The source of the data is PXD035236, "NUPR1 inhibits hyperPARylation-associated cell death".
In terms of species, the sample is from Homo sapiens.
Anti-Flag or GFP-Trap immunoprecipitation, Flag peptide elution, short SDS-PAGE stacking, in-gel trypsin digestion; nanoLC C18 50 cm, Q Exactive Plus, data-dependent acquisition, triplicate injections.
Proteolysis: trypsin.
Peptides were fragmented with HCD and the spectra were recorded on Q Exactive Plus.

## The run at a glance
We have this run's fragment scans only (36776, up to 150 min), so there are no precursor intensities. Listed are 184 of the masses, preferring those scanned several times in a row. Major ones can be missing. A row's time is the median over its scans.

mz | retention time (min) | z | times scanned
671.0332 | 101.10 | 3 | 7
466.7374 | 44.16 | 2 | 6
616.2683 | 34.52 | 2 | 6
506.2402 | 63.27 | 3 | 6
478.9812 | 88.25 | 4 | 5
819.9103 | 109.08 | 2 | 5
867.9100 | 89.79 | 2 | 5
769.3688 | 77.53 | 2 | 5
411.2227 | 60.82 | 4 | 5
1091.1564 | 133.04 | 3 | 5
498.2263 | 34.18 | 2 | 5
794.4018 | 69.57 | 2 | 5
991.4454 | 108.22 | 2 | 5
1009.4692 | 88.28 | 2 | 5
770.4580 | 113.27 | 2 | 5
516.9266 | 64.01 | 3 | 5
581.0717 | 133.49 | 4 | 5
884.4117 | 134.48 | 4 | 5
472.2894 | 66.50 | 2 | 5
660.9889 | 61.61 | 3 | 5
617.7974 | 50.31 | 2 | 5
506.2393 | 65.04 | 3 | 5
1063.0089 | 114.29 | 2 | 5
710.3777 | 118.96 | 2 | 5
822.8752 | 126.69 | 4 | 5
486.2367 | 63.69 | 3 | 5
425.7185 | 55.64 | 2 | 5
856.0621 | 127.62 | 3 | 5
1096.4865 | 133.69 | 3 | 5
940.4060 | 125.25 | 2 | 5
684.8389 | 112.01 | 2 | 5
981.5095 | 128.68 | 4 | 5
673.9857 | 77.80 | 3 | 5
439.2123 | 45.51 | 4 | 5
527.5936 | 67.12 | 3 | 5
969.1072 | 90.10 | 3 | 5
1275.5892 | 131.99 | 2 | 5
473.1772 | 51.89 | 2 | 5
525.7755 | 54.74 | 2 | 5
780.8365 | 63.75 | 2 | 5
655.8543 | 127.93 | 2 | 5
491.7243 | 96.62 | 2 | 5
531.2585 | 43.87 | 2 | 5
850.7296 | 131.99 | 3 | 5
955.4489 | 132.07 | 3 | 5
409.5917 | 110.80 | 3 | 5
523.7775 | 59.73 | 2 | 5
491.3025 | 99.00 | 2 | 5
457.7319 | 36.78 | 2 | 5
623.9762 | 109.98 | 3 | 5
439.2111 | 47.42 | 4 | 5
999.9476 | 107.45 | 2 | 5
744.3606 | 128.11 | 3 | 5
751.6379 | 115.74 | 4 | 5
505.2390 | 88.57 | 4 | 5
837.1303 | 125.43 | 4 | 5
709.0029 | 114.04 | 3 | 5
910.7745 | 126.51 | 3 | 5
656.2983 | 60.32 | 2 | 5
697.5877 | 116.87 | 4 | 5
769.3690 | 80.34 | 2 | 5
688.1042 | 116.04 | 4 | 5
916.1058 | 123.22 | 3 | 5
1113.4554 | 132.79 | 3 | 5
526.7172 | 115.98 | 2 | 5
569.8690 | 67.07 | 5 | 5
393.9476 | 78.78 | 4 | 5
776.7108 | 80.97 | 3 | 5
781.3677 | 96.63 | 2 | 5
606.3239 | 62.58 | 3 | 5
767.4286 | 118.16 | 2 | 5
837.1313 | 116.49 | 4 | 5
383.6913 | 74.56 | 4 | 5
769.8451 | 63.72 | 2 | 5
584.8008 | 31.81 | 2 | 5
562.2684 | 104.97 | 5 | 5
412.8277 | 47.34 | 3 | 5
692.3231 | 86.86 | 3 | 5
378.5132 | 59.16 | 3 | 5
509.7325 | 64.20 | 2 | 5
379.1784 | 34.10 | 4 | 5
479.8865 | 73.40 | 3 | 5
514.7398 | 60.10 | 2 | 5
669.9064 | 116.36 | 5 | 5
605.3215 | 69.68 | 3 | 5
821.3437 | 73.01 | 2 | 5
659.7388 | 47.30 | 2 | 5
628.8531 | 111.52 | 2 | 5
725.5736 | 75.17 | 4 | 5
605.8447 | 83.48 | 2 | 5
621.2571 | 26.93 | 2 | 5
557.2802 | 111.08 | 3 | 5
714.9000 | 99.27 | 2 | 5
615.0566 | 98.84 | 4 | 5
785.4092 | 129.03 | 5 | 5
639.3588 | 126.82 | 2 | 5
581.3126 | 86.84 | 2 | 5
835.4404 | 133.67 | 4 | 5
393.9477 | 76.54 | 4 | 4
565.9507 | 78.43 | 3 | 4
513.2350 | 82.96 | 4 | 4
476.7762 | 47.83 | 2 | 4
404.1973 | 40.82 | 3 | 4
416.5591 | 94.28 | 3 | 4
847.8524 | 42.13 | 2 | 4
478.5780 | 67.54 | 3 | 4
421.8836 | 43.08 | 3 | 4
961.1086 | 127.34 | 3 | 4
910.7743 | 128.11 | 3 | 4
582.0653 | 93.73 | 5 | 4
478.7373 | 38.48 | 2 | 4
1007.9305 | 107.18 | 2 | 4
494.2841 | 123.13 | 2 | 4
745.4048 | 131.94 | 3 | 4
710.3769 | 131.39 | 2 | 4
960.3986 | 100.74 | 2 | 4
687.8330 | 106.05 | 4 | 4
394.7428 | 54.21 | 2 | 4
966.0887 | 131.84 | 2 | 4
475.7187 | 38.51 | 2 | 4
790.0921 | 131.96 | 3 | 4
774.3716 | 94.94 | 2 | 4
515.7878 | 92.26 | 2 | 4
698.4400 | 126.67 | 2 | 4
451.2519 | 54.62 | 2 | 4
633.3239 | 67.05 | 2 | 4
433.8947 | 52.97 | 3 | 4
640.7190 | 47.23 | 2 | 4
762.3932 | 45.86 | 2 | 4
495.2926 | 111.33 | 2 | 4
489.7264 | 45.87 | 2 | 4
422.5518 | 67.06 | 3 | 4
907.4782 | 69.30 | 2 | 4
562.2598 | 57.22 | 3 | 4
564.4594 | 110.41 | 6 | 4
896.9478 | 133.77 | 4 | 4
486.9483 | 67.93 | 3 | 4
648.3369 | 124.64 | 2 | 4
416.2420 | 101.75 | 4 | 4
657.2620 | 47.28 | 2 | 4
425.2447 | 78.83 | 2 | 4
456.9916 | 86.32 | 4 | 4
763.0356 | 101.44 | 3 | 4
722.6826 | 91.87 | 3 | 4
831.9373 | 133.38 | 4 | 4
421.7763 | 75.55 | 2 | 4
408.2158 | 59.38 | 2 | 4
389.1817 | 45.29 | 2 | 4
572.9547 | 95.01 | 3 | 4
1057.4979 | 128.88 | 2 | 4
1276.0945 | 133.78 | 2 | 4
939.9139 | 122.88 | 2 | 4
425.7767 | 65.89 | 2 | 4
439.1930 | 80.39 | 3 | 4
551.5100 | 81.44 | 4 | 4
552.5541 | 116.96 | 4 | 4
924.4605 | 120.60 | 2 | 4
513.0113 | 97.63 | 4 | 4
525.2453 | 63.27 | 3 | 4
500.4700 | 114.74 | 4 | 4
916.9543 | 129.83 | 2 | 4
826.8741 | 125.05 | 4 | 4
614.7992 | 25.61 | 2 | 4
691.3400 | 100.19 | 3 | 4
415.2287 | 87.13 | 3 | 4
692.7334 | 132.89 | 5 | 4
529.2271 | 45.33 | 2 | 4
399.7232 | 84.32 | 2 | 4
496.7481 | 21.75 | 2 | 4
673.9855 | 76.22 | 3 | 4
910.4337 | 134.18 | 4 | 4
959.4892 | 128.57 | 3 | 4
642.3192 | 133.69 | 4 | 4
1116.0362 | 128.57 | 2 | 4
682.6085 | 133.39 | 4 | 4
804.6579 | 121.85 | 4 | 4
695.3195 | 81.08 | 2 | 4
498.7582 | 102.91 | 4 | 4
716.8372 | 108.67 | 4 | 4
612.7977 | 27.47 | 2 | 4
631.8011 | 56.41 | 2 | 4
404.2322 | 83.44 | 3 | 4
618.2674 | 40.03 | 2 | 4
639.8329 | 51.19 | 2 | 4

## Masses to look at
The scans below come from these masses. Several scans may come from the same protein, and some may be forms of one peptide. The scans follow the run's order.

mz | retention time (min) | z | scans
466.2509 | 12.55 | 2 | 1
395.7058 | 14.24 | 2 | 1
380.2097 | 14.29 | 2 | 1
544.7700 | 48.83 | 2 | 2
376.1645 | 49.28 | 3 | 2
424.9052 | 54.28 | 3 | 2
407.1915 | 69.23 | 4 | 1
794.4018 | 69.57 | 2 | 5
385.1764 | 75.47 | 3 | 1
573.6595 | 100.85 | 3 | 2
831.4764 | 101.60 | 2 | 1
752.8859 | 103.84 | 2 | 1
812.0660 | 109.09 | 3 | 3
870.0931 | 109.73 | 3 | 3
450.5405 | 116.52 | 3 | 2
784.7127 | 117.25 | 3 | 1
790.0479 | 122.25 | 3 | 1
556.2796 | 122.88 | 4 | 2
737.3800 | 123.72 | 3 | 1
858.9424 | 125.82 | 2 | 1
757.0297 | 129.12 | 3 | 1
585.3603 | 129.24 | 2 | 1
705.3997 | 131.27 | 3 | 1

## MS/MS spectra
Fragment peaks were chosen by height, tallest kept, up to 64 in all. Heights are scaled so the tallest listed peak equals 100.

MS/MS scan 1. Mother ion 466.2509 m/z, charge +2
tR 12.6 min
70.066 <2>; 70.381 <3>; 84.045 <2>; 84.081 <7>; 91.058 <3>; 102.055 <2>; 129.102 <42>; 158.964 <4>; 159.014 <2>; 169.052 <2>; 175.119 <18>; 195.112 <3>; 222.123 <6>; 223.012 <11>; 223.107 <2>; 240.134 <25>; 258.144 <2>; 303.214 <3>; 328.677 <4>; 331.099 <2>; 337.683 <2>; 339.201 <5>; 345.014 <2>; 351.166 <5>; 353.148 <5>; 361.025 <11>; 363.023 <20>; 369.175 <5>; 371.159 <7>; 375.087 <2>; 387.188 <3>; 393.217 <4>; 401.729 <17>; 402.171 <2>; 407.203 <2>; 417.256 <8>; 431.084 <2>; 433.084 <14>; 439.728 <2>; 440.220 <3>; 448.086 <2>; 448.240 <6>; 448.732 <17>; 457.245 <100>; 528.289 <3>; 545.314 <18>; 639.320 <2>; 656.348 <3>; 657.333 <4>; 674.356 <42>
Identified fragments: 84.05 Imm-E-H2O, 84.08 Imm-K-NH3, 102.06 a1, 175.12 y1, 240.13 b2-H2O, 258.14 b2, 303.21 y2, 328.68 y5-H2O(2+), 337.68 y5(2+), 369.18 b3-H2O, 387.19 b3, 393.22 y6-NH3(2+), 401.73 y6(2+), 417.26 y3, 457.25 parent-H2O(2+), 528.29 y4-NH3, 545.31 y4, 656.35 y5-H2O, 657.33 y5-NH3, 674.36 y5
Hits:
#1 EKEQNKR (prob. 99%)

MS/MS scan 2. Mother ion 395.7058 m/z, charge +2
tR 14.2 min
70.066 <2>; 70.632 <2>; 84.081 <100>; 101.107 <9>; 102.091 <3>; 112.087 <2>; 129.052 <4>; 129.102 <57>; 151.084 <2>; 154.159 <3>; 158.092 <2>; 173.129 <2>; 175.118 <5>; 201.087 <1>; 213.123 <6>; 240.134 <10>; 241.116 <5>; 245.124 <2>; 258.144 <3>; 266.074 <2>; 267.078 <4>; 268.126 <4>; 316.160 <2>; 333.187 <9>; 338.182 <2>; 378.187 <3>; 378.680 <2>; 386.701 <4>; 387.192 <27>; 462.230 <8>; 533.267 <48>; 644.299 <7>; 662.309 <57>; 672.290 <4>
Identified fragments: 84.08 Imm-K-NH3, 101.11 a1, 112.09 Imm-R-NH3, 158.09 y1-NH3, 175.12 y1, 201.09 internal-EA, 240.13 b2-H2O, 241.12 b2-NH3, 245.12 y2-NH3, 258.14 b2, 316.16 y3-NH3, 333.19 y3, 386.70 parent-H2O(2+), 387.19 parent-NH3(2+), 462.23 y4, 533.27 y5, 644.30 y6-H2O, 662.31 y6
Hits:
#1 KEAEASR (prob. 99%)

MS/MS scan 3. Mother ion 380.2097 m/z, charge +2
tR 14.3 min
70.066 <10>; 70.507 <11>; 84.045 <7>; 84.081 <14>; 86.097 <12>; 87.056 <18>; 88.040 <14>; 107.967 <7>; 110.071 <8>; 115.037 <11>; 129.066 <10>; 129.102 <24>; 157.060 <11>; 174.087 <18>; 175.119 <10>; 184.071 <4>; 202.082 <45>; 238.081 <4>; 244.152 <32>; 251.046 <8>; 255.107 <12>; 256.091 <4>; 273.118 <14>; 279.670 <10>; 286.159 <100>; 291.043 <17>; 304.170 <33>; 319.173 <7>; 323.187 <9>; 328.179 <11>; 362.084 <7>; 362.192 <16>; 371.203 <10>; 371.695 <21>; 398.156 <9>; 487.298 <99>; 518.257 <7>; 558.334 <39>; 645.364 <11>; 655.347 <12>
Identified fragments: 70.07 Imm-P, 84.08 Imm-K-NH3, 87.06 a1, 174.09 a2, 175.12 y1, 184.07 b2-H2O, 202.08 b2, 244.15 y4(2+), 255.11 b3-H2O, 256.09 b3-NH3, 273.12 b3, 279.67 y5(2+), 323.19 y6(2+), 371.20 parent-H2O(2+), 371.70 parent-NH3(2+), 487.30 y4, 558.33 y5, 645.36 y6
Hits:
#1 NSAPSKR (prob. 90%)

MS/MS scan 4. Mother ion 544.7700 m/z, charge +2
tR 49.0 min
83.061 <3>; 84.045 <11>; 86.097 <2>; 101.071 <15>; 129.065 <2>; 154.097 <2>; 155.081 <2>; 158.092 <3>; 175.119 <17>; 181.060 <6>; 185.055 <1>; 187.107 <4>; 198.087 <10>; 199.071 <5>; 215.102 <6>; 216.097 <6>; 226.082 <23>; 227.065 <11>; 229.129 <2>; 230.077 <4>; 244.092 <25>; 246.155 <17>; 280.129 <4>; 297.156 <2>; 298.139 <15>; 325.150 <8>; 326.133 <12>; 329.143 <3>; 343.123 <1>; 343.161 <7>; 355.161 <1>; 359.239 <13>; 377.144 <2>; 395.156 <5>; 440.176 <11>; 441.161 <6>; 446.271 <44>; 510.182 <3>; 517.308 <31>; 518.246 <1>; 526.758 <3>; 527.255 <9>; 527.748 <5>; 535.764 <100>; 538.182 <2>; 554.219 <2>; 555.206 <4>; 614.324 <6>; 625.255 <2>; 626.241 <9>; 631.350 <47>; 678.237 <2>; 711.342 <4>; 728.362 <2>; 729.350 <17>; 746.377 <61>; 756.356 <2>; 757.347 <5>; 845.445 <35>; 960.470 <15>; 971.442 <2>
Identified fragments: 84.05 Imm-Q-NH3, 86.10 Imm-L/I, 101.07 a1, 158.09 y1-NH3, 175.12 y1, 187.11 internal-DV-CO, 215.10 internal-DV, 216.10 a2, 226.08 b2-H2O, 227.07 b2-NH3, 229.13 y2-NH3, 230.08 internal-DN, 244.09 b2, 246.16 y2, 325.15 b3-H2O, 326.13 b3-NH3, 329.14 internal-VDN, 343.16 b3, 359.24 y3, 440.18 b4-H2O, 441.16 b4-NH3, 446.27 y4, 517.31 y5, 535.76 parent-H2O(2+), 554.22 b5-H2O, 555.21 b5-NH3, 614.32 y6-NH3, 625.26 b6-H2O, 626.24 b6-NH3, 631.35 y6, 728.36 y7-H2O, 729.35 y7-NH3, 746.38 y7, 845.45 y8, 960.47 y9
Hits:
#1 QDVDNASLAR (prob. 99%)

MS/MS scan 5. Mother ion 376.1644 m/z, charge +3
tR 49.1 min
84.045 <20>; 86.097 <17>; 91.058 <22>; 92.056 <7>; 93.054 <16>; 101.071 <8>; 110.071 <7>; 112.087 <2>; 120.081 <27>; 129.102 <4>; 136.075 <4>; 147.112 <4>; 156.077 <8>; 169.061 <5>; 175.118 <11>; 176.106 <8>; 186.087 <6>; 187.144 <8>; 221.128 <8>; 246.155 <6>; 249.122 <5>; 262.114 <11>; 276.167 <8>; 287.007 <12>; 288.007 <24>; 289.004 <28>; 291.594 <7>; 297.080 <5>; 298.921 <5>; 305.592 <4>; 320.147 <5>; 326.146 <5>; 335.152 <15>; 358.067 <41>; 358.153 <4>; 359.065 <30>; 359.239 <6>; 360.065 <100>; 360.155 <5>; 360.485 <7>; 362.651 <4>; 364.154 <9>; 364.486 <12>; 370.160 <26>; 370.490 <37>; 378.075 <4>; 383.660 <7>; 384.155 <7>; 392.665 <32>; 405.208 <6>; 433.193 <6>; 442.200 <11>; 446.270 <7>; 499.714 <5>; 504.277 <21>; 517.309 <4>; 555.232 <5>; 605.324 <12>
Against scan 4, this peptide measures about 37.95 Da heavier. Shared peaks include that scan's y1, y2, y3, y4 and y5.
Identified fragments: 84.05 Imm-Q-NH3, 86.10 Imm-L/I, 101.07 a1, 112.09 Imm-R-NH3, 175.12 y1, 246.16 y2, 262.11 y7(3+), 359.24 y3, 370.16 parent-H2O(3+), 370.49 parent-NH3(3+), 383.66 y7-H2O(2+), 384.16 y7-NH3(2+), 392.67 y7(2+), 433.19 y8-H2O(2+), 442.20 y8(2+), 446.27 y4, 499.71 y9(2+), 517.31 y5
Hits:
#1 QDVDNASLAR and a calcium ion in place of two protons (+37.947 Da), position not fixed by the fragments (prob. 90%)

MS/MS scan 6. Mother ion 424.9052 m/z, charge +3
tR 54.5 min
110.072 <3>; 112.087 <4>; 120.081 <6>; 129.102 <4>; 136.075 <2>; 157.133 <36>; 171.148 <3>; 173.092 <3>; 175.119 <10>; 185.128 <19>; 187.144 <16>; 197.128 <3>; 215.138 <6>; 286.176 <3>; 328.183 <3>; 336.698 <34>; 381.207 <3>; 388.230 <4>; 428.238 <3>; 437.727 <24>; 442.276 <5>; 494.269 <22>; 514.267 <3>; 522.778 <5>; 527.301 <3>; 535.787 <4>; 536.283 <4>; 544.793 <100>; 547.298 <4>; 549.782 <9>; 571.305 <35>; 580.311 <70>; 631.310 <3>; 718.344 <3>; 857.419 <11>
Identified fragments: 112.09 Imm-R-NH3, 157.13 a2, 173.09 internal-AT, 175.12 y1, 185.13 b2, 187.14 internal-TL-CO, 197.13 internal-TL-H2O, 215.14 internal-TL, 286.18 b3, 328.18 y5-NH3(2+), 336.70 y5(2+), 428.24 y3-NH3, 437.73 y7(2+), 494.27 y8(2+), 527.30 y4-NH3, 535.79 y9-H2O(2+), 536.28 y9-NH3(2+), 544.79 y9(2+), 571.31 y10-H2O(2+), 580.31 y10(2+), 857.42 y7-NH3
Hits:
#1 LATLSDQVNRR (prob. 99%)

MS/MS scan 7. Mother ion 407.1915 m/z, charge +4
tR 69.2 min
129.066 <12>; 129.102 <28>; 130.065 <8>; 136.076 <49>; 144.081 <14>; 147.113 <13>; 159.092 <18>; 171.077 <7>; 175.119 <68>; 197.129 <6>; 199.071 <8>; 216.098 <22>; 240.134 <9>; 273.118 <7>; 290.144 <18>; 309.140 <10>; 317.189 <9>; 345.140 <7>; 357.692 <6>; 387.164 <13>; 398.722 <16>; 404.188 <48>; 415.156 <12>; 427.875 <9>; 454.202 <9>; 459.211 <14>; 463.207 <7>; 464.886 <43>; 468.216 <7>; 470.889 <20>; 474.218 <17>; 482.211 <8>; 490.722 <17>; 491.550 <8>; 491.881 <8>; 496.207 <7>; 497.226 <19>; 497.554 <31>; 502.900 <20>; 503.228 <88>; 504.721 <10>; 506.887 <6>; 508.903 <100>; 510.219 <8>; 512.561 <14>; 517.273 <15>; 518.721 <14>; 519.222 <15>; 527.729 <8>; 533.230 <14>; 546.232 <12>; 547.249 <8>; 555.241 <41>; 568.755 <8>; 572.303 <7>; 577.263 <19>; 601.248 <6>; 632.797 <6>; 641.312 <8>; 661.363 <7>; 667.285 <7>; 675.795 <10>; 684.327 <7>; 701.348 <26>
Identified fragments: 175.12 y1, 199.07 b2-NH3, 216.10 b2, 273.12 y2-NH3, 290.14 y2, 345.14 b3, 387.16 y3-NH3, 404.19 y3, 427.88 y10(3+), 454.20 y7-H2O(2+), 463.21 y7(2+), 470.89 y11(3+), 508.90 y12(3+), 517.27 y4, 518.72 y8-H2O(2+), 519.22 y8-H2O(2+)+i, 527.73 y8(2+), 546.23 b9-H2O(2+), 555.24 b9(2+), 572.30 b5, 577.26 y9(2+), 632.80 y10-NH3(2+), 641.31 y10(2+), 701.35 b6
Hits:
#1 TNEKVELQELNDR, carrying a calcium ion in place of two protons (+37.947 Da) at an undetermined site (prob. 90%)

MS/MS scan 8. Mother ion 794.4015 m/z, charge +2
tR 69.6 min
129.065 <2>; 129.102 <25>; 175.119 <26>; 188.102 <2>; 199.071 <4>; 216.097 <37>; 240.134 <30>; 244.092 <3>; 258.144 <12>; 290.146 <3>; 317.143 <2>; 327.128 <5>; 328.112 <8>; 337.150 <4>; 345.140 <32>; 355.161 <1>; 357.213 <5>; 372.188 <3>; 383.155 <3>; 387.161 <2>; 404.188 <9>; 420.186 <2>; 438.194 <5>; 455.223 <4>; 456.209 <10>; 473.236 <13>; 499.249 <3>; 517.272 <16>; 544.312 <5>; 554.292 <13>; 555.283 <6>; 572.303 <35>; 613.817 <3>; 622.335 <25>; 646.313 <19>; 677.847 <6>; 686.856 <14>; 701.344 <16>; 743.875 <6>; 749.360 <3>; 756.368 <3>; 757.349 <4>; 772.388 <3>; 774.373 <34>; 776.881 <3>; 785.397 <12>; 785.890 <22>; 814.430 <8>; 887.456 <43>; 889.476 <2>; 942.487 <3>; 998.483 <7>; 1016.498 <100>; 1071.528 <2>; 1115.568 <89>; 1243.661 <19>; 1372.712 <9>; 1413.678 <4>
Compared with scan 7, this peptide measures about 37.95 Da lighter. Recurring here: scan 7's b2, b3, b5, b6, y1, y2, y3 and y4. Moved by the same mass, divided by the ion's charge: that scan's y10(2+) to 622.34.
Identified fragments: 175.12 y1, 188.10 a2, 199.07 b2-NH3, 216.10 b2, 240.13 internal-EK-H2O, 244.09 internal-NE, 258.14 internal-EK, 290.15 y2, 317.14 a3, 327.13 b3-H2O, 328.11 b3-NH3, 345.14 b3, 357.21 internal-EKV, 372.19 internal-NEK, 387.16 y3-NH3, 404.19 y3, 455.22 b4-H2O, 456.21 b4-NH3, 473.24 b4, 517.27 y4, 554.29 b5-H2O, 572.30 b5, 613.82 y10-NH3(2+), 622.34 y10(2+), 646.31 y5, 677.85 y11-H2O(2+), 686.86 y11(2+), 701.34 b6, 743.88 y12(2+), 756.37 y6-H2O, 757.35 y6-NH3, 774.37 y6, 785.40 parent-H2O(2+), 785.89 parent-NH3(2+), 814.43 b7, 887.46 y7, 942.49 b8, 998.48 y8-H2O, 1016.50 y8, 1071.53 b9, 1115.57 y9, 1243.66 y10, 1372.71 y11, 1413.68 b12
Hits:
#1 TNEKVELQELNDR (prob. 99%)

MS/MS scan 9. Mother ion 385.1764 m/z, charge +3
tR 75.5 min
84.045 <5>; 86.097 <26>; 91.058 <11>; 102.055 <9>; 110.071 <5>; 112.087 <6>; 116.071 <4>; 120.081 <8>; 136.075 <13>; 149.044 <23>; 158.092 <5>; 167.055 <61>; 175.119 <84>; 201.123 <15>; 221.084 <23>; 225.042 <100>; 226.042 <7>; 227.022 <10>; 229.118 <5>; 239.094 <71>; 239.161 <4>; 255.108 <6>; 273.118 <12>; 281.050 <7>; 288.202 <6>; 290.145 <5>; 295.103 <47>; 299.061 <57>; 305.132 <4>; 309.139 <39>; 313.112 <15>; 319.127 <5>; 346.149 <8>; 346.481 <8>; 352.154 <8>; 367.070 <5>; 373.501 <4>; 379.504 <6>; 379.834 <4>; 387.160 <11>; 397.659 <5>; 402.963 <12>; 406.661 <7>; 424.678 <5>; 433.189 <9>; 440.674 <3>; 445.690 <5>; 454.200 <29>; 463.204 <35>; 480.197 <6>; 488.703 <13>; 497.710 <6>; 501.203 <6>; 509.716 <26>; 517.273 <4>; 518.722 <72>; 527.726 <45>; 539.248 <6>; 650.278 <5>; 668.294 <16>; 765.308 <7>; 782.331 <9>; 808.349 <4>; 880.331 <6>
Compared with scan 7, the neutral mass is about 472.23 Da lighter. The peaks in common include scan 7's y1, y2, y4, y7(2+) and y8(2+). Shifted by that mass: that scan's b6 to 229.12 (b2 here).
Identified fragments: 84.05 Imm-E-H2O, 86.10 Imm-L/I, 102.06 Imm-E, 112.09 Imm-R-NH3, 158.09 y1-NH3, 175.12 y1, 201.12 a2, 229.12 b2, 273.12 y2-NH3, 290.15 y2, 309.14 y7(3+), 352.15 y8(3+), 379.50 parent-NH3(3+), 387.16 y3-NH3, 397.66 y6-H2O(2+), 406.66 y6(2+), 454.20 y7-H2O(2+), 463.20 y7(2+), 517.27 y4, 518.72 y8-H2O(2+), 527.73 y8(2+)
Hits:
#1 VELQELNDR + a calcium ion in place of two protons (+37.947 Da) (site open) (prob. 90%)

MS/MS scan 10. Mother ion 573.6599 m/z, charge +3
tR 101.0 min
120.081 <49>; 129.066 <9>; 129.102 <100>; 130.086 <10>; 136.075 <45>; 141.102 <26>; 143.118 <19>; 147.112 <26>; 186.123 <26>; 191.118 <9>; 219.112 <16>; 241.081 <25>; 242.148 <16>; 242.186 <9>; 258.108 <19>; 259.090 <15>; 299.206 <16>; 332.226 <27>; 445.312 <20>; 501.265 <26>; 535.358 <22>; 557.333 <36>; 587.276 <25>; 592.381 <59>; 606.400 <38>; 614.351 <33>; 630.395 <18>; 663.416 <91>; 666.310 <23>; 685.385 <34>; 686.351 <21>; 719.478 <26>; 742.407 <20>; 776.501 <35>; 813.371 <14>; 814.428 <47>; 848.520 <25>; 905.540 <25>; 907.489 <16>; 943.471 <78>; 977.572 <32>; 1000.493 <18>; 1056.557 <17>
Identified fragments: 120.08 Imm-F, 129.10 y1-H2O, 130.09 y1-NH3, 147.11 y1, 191.12 internal-AF-CO, 219.11 internal-AF, 241.08 internal-EE-H2O, 242.15 internal-LQ, 258.11 internal-QE, 259.09 internal-EE, 299.21 internal-LK(cam), 332.23 y2, 445.31 y3, 557.33 b5, 592.38 y4, 663.42 y5, 685.39 b6, 776.50 y6, 814.43 b7, 905.54 y7, 943.47 b8, 1056.56 b9
Hits:
#1 KVESLQEEIAFLK(cam)K (prob. 90%)

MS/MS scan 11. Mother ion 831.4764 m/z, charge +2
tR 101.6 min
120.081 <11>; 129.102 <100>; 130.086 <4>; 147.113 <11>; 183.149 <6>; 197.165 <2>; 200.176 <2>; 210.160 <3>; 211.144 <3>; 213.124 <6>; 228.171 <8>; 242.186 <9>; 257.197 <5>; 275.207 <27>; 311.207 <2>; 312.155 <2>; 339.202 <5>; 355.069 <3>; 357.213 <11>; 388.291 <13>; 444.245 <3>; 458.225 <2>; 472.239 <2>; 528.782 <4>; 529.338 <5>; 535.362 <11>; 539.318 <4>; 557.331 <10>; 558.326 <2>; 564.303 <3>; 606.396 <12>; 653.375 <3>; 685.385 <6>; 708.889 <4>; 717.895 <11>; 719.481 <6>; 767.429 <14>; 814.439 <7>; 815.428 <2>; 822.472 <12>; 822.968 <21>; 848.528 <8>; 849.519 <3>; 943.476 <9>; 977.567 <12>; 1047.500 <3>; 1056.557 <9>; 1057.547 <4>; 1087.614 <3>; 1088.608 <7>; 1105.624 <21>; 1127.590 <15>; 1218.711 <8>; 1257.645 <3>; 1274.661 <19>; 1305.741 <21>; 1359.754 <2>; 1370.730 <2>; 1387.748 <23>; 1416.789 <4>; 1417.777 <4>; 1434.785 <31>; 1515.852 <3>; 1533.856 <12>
Compared with scan 10, this peptide measures about 57.02 Da lighter. Recurring here: scan 10's b5, b6, b7, b8, b9 and y1. Shifted by that mass: that scan's y2 to 275.21, y3 to 388.29, y4 to 535.36, y5 to 606.40, y6 to 719.48.
Identified fragments: 120.08 Imm-F, 129.10 y1-H2O, 130.09 y1-NH3, 147.11 y1, 200.18 a2, 210.16 b2-H2O, 211.14 b2-NH3, 228.17 b2, 242.19 internal-LK, 257.20 y2-H2O, 275.21 y2, 339.20 b3-H2O, 357.21 b3, 388.29 y3, 444.25 b4, 458.23 internal-ESLQ, 472.24 b8(2+), 528.78 b9(2+), 529.34 a5, 535.36 y4, 539.32 b5-H2O, 557.33 b5, 564.30 b10(2+), 606.40 y5, 653.38 y11(2+), 685.39 b6, 708.89 y12-H2O(2+), 717.90 y12(2+), 719.48 y6, 767.43 y13(2+), 814.44 b7, 822.47 parent-H2O(2+), 822.97 parent-NH3(2+), 848.53 y7, 943.48 b8, 977.57 y8, 1056.56 b9, 1087.61 y9-H2O, 1088.61 y9-NH3, 1105.62 y9, 1127.59 b10, 1218.71 y10, 1257.65 b11-NH3, 1274.66 b11, 1305.74 y11, 1359.75 a12, 1370.73 b12-NH3, 1387.75 b12, 1434.79 y12, 1515.85 b13, 1533.86 y13
Hits:
#1 KVESLQEEIAFLKK (prob. 99%)

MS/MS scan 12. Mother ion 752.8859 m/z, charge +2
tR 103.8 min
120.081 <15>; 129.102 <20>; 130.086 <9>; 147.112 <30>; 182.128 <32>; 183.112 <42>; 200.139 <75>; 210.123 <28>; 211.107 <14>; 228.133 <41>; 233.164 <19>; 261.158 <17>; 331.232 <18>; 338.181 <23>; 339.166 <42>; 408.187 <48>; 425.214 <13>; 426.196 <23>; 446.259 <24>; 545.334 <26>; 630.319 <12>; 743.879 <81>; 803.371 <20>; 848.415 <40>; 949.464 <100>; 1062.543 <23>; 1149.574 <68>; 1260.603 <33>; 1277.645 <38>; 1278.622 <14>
Identified fragments: 129.10 y1-H2O, 130.09 y1-NH3, 147.11 y1, 200.14 a2, 210.12 b2-H2O, 211.11 b2-NH3, 228.13 b2, 331.23 y3, 338.18 b3-H2O, 339.17 b3-NH3, 425.21 b4-H2O, 426.20 b4-NH3, 446.26 y4, 545.33 y5, 630.32 y11-H2O(2+), 743.88 parent-H2O(2+), 848.42 y7, 949.46 y8, 1062.54 y9, 1149.57 y10, 1260.60 y11-NH3, 1277.65 y11
Hits:
#1 QVQSLTC(cam)E(me)VDALK (prob. 90%)

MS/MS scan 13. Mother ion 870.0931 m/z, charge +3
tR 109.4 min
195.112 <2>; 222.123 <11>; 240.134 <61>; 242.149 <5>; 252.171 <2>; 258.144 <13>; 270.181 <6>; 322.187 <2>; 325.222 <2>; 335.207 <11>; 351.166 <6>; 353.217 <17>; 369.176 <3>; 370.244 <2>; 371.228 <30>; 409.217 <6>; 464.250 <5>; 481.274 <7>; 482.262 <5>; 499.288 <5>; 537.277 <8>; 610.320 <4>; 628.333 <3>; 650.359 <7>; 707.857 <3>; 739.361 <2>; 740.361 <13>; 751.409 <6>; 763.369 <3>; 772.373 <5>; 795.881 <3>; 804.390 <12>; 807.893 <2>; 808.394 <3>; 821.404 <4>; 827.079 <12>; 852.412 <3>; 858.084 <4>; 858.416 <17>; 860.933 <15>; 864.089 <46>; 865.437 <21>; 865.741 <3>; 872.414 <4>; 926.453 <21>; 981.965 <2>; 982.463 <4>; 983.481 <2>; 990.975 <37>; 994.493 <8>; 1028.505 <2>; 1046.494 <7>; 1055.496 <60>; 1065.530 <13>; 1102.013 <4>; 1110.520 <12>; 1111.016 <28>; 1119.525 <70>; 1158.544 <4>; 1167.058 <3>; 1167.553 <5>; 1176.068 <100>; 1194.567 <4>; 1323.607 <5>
Identified fragments: 240.13 b2-H2O, 242.15 internal-LQ, 258.14 b2, 322.19 y2, 353.22 b3-H2O, 370.24 internal-KLQ, 371.23 b3, 409.22 y3, 481.27 b4-H2O, 482.26 b4-NH3, 499.29 b4, 537.28 y4, 610.32 b5-H2O, 628.33 b5, 650.36 y5, 707.86 b11(2+), 739.36 b6-H2O, 740.36 y12(2+), 751.41 y6, 763.37 b12-H2O(2+), 772.37 b12(2+), 795.88 y13-NH3(2+), 804.39 y13(2+), 807.89 b13(2+), 808.39 b13(2+)+i, 827.08 y20(3+), 852.41 y14-NH3(2+), 860.93 y14(2+), 864.09 parent-H2O(3+), 872.41 b14(2+), 926.45 y15(2+), 981.97 y16-H2O(2+), 982.46 y16-NH3(2+), 983.48 b8-H2O, 990.98 y16(2+), 994.49 y8, 1046.49 y17-H2O(2+), 1055.50 y17(2+), 1065.53 y9, 1110.52 y18-H2O(2+), 1111.02 y18-NH3(2+), 1119.53 y18(2+), 1167.06 y19-H2O(2+), 1167.55 y19-NH3(2+), 1176.07 y19(2+), 1194.57 y10, 1323.61 y11
Hits:
#1 EKLQEEMLQREEAENTLQSFR (prob. 99%)

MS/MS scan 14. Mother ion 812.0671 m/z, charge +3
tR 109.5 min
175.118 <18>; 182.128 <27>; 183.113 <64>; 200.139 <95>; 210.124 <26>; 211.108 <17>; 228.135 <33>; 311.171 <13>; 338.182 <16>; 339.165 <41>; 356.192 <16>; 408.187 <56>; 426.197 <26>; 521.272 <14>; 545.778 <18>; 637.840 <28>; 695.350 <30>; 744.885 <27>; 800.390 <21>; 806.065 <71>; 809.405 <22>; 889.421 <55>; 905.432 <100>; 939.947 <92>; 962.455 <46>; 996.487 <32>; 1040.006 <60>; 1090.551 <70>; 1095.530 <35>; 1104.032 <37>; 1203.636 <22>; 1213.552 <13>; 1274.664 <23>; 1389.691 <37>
Identified fragments: 175.12 y1, 200.14 a2, 210.12 b2-H2O, 211.11 b2-NH3, 228.14 b2, 338.18 b3-H2O, 339.17 b3-NH3, 356.19 b3, 426.20 b4-NH3, 545.78 y9(2+), 637.84 y11(2+), 695.35 y12(2+), 744.89 y13(2+), 806.07 parent-H2O(3+), 809.41 y14(2+), 889.42 y15(2+), 905.43 y7, 939.95 y16(2+), 962.46 y8, 996.49 y17(2+), 1040.01 y18(2+), 1090.55 y9, 1095.53 y19-NH3(2+), 1104.03 y19(2+), 1203.64 y10, 1213.55 b11-H2O, 1274.66 y11, 1389.69 y12
Hits:
#1 QVQSLTC(cam)EVDALKGTNE(cam)SLER (prob. 35%)
#2 QVQSLTC(cam)EVDALKGTNESLE(cam)R (prob. 30%)
#3 QVQSLTC(cam)EVDALK(cam)GTNESLER (prob. 5%)
Same sequence; the site is what is uncertain.

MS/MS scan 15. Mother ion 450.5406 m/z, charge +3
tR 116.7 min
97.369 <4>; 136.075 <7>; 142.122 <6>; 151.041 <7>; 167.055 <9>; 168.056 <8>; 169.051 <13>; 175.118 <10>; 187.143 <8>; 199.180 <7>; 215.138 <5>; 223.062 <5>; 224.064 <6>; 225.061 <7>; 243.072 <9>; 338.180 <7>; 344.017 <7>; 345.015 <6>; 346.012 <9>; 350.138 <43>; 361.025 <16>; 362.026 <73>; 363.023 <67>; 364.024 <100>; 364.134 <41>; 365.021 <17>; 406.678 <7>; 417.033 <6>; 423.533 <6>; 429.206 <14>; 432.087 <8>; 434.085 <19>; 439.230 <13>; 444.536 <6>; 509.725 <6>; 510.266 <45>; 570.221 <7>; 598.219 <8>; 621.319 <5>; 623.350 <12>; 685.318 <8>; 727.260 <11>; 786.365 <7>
Identified fragments: 136.08 Imm-Y, 175.12 y1, 338.18 y2, 429.21 parent-CH4SO(3+), 439.23 y3, 444.54 parent-H2O(3+), 509.73 y8(2+), 510.27 y4, 570.22 a5, 598.22 b5, 623.35 y5, 727.26 b6
Hits:
#1 M(ox)ALDIEIATYR, carrying a calcium ion in place of two protons (+37.947 Da) at an undetermined site (prob. 90%)

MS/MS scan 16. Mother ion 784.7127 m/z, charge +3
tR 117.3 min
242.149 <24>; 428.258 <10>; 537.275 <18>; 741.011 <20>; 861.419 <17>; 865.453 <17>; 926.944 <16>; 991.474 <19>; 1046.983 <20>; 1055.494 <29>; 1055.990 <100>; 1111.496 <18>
Identified fragments: 242.15 b2, 537.28 y4, 861.42 y14(2+), 865.45 y7, 926.94 y15(2+), 991.47 y16(2+), 1046.98 y17-H2O(2+), 1055.99 y17(2+), 1111.50 y18-NH3(2+)
Hits:
#1 LQEEMLQ(deam)REEAENTLQSFR (prob. 65%)
#2 LQEEMLQREEAEN(deam)TLQSFR (prob. 15%)
Same sequence; the site is what is uncertain.

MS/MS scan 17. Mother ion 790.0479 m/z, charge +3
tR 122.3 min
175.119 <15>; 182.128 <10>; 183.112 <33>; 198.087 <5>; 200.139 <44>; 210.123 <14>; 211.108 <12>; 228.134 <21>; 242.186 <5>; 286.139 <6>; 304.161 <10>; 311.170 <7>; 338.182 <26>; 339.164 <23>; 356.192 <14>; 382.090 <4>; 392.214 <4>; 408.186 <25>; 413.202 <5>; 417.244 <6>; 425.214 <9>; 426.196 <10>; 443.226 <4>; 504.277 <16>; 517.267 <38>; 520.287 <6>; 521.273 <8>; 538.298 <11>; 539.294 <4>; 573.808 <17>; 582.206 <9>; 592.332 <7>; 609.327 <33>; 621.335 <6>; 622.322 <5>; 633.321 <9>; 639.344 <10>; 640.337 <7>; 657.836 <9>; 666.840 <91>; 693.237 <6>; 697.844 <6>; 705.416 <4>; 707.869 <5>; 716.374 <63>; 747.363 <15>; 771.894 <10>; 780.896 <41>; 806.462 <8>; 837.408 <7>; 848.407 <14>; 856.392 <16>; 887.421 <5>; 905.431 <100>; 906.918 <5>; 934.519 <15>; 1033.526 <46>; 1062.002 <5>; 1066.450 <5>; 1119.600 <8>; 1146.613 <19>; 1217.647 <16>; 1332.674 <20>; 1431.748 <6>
Identified fragments: 175.12 y1, 200.14 a2, 210.12 b2-H2O, 211.11 b2-NH3, 228.13 b2, 242.19 internal-LK, 286.14 internal-VDA, 304.16 y2, 338.18 b3-H2O, 339.16 b3-NH3, 356.19 b3, 382.09 internal-TC(triox)E, 417.24 y3, 425.21 b4-H2O, 426.20 b4-NH3, 443.23 b4, 504.28 y4, 517.27 y9(2+), 538.30 b5-H2O, 573.81 y10(2+), 609.33 y11(2+), 633.32 y5, 639.34 b6-H2O, 657.84 y12-H2O(2+), 666.84 y12(2+), 716.37 y13(2+), 747.36 y6, 771.89 y14-H2O(2+), 780.90 y14(2+), 848.41 y7, 856.39 y15(2+), 887.42 y8-H2O, 905.43 y8, 906.92 y16(2+), 1033.53 y9, 1062.00 y19-H2O(2+), 1146.61 y10, 1217.65 y11, 1332.67 y12, 1431.75 y13
Hits:
#1 QVQSLTC(triox)EVDALKGTNESLER (prob. 90%)

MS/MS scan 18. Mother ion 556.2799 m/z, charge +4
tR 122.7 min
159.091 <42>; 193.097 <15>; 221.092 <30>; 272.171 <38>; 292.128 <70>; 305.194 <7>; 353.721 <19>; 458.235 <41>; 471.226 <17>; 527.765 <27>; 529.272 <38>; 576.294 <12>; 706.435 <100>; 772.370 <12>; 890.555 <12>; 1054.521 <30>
Identified fragments: 159.09 Imm-W, 272.17 y2, 458.24 y4, 471.23 b7(2+), 527.77 b8(2+), 529.27 y5, 576.29 b9(2+), 772.37 y7, 1054.52 b8
Hits:
#1 LHFVHC(cam)FLPVAEGWAGEPR (prob. 90%)

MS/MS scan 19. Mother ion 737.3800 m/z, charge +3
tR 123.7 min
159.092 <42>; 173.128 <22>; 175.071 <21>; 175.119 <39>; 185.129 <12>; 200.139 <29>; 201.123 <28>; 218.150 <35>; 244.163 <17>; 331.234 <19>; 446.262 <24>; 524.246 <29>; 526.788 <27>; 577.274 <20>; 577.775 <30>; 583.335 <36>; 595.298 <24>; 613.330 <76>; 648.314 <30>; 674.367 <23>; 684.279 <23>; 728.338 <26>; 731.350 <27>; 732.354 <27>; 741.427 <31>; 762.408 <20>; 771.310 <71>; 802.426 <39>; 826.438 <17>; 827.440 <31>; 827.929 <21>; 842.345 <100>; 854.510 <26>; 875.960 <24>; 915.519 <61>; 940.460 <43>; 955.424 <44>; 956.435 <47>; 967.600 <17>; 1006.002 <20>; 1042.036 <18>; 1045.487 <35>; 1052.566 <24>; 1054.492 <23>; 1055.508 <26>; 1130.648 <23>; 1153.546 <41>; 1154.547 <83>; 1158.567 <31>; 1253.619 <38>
Identified fragments: 200.14 b2, 201.12 y2-NH3, 218.15 y2, 331.23 y3, 446.26 y4, 526.79 y9(2+), 583.34 y10(2+), 648.31 b11(2+), 674.37 y6, 802.43 y7, 826.44 y14(2+), 875.96 y15(2+), 915.52 y8, 940.46 b16(2+), 1006.00 y17(2+), 1045.49 b9, 1052.57 y9, 1158.57 b10
Hits:
#1 KAMEVEIEDLHLQIDDIAK (prob. 99%)
Another precursor seems to contribute: VTWAHPEFGQVLASC(cam)SFDR (3+, m/z 736.35): 175.12 y1, 524.25 y4, 595.30 b5, 684.28 y5, 771.31 y6, 842.35 y7, 955.42 y8, 1054.49 y9, 1153.55 b10

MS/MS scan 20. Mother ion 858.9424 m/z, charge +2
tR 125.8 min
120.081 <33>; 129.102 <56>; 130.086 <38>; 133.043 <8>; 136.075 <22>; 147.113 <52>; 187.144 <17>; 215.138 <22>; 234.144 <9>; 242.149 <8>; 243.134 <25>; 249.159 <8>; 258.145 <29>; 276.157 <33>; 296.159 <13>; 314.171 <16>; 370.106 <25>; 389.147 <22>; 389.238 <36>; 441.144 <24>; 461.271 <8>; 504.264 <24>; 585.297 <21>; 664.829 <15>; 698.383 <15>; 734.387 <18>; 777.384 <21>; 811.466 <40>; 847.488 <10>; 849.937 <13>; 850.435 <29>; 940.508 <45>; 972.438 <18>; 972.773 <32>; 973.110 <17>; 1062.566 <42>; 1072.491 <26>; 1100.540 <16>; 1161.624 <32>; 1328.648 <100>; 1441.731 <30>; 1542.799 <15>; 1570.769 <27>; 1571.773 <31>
Identified fragments: 129.10 y1-H2O, 130.09 y1-NH3, 133.04 Imm-C(cam), 147.11 y1, 215.14 internal-EL-CO, 243.13 internal-EL, 258.15 y2-H2O, 276.16 y2, 389.15 internal-C(cam)LD, 389.24 y3, 504.26 y4, 585.30 b5, 664.83 b11(2+), 698.38 b6, 777.38 y6, 811.47 b7, 849.94 parent-H2O(2+), 850.44 parent-NH3(2+), 940.51 b8, 1100.54 b9, 1328.65 b11, 1441.73 b12, 1570.77 b13, 1571.77 b13+i
Hits:
#1 RAVEELLEC(cam)LDLEK (prob. 99%)

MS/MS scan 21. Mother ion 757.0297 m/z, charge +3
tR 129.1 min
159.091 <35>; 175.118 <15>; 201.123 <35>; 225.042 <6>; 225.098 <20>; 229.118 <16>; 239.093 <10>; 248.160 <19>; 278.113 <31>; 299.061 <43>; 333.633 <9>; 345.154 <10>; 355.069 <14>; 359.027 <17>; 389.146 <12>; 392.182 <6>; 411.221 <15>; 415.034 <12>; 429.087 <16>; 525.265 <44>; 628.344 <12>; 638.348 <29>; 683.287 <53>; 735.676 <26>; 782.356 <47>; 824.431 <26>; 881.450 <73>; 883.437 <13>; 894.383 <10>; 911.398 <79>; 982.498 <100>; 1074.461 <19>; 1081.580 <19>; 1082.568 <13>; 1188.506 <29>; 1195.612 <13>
Identified fragments: 159.09 Imm-W, 201.12 internal-VT, 225.10 b2, 229.12 internal-VE, 248.16 y2, 278.11 internal-YN, 333.63 b6-NH3(2+), 345.15 internal-TGW, 392.18 internal-VEY, 411.22 y3, 525.27 y4, 638.35 y5, 683.29 b6, 782.36 b7, 824.43 y6, 881.45 y7, 911.40 b8, 982.50 y8, 1074.46 b9, 1188.51 b10, 1195.61 y10
Hits:
#1 SHGTNWVEYNVTGWLNYTK (prob. 99%)

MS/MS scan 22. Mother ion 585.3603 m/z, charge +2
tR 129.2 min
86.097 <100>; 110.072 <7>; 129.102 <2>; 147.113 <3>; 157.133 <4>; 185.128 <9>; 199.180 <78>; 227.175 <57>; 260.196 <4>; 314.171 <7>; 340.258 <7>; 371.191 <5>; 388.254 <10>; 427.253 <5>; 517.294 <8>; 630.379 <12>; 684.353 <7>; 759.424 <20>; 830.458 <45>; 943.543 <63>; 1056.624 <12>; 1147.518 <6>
Identified fragments: 86.10 Imm-L/I, 129.10 y1-H2O, 147.11 y1, 157.13 internal-LA-CO, 185.13 internal-LA, 199.18 a2, 227.18 b2, 260.20 y2, 314.17 internal-LAE, 340.26 b3, 371.19 internal-LEQ, 388.25 y3, 427.25 internal-LLAE, 517.29 y4, 630.38 y5, 759.42 y6, 830.46 y7, 943.54 y8, 1056.62 y9
Hits:
#1 ILLAELEQLK (prob. 99%)

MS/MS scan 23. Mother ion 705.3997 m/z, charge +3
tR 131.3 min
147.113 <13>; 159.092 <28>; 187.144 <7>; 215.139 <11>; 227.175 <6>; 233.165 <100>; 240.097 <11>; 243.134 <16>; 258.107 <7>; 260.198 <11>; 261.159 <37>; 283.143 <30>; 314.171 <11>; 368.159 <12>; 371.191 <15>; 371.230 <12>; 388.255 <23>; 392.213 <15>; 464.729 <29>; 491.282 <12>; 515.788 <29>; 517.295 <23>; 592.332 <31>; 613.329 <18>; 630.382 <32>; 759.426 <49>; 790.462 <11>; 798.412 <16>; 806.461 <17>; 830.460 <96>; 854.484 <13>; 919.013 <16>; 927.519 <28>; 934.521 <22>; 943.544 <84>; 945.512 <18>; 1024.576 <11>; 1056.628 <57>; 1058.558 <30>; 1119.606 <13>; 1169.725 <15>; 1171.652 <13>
Identified fragments: 147.11 y1, 215.14 internal-LE-CO, 227.18 internal-IL, 233.17 a2, 240.10 internal-EQ-H2O, 243.13 internal-LE, 258.11 internal-EQ, 260.20 y2, 261.16 b2, 314.17 internal-LAE, 371.19 internal-LEQ, 371.23 y3-NH3, 388.26 y3, 464.73 b7-NH3(2+), 517.30 y4, 630.38 y5, 759.43 y6, 830.46 y7, 854.48 y14-NH3(2+), 927.52 y15(2+), 943.54 y8, 1056.63 y9, 1058.56 b8, 1169.73 y10, 1171.65 b9
Hits:
#1 FLEQQNK(cam)ILLAELEQLK (prob. 45%)
#2 FLE(cam)QQNKILLAELEQLK (prob. 25%)
Same sequence; the site is what is uncertain.

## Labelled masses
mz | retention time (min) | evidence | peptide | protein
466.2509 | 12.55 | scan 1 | EKEQNKR | MYO18A (or a close relative)
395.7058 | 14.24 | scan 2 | KEAEASR | MYO18A
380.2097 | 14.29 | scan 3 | NSAPSKR | MYO18A
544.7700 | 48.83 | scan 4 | QDVDNASLAR | VIM
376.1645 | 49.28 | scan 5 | QDVDNASLAR + a calcium ion in place of two protons (+37.947 Da) (site open) | VIM
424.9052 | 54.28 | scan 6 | LATLSDQVNRR | MYO18A
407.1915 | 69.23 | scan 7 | TNEKVELQELNDR + a calcium ion in place of two protons (+37.947 Da) (site open) | VIM (or a close relative)
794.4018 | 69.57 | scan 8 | TNEKVELQELNDR | VIM (or a close relative)
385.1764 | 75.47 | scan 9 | VELQELNDR with a calcium ion in place of two protons (+37.947 Da) (unlocalised) | VIM (or a close relative)
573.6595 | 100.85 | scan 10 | KVESLQEEIAFLK(cam)K | VIM
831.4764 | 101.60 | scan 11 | KVESLQEEIAFLKK | VIM
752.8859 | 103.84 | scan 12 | QVQSLTC(cam)E(me)VDALK | VIM
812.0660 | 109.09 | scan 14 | QVQSLTC(cam)EVDALKGTNE(cam)SLER (only a guess) | VIM, if the peptide is right
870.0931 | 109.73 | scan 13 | EKLQEEMLQREEAENTLQSFR | VIM
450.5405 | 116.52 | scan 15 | M(ox)ALDIEIATYR + a calcium ion in place of two protons (+37.947 Da) (site open) | VIM (or a close relative)
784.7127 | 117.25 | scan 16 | LQEEMLQ(deam)REEAENTLQSFR (uncertain) | VIM, if the peptide is right
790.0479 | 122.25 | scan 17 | QVQSLTC(triox)EVDALKGTNESLER | VIM
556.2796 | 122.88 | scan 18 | LHFVHC(cam)FLPVAEGWAGEPR | MYO18A
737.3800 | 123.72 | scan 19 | KAMEVEIEDLHLQIDDIAK | MYO18A
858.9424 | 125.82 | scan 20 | RAVEELLEC(cam)LDLEK | MYO18A
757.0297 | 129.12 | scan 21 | SHGTNWVEYNVTGWLNYTK | MYO18A
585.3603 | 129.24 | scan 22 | ILLAELEQLK | VIM
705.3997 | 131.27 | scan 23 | FLEQQNK(cam)ILLAELEQLK (only a guess) | VIM, if the peptide is right

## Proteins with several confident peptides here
- Scans 1, 2, 3, 6, 18, 19, 20 and 21: 8 peptides of Unconventional myosin-XVIIIa (MYO18A, Q92614). These scans cover residues 932-950, 1041-1059, 1147-1160, 1636-1646, 1677-1683, 1707-1725, 1869-1875 and 1893-1899 of its 2054 residues. 1 of the peptides could also come from a close relative.
- Scans 4, 5, 7, 8, 9, 10, 11, 12, 13, 15, 17 and 22: 9 peptides of Vimentin (VIM, P08670). These scans cover residues 101-113, 130-139, 187-217, 223-236, 322-342 and 391-401 of its 466 residues. 3 of the peptides could also come from a close relative. Scans 14, 16 and 23 may belong here too.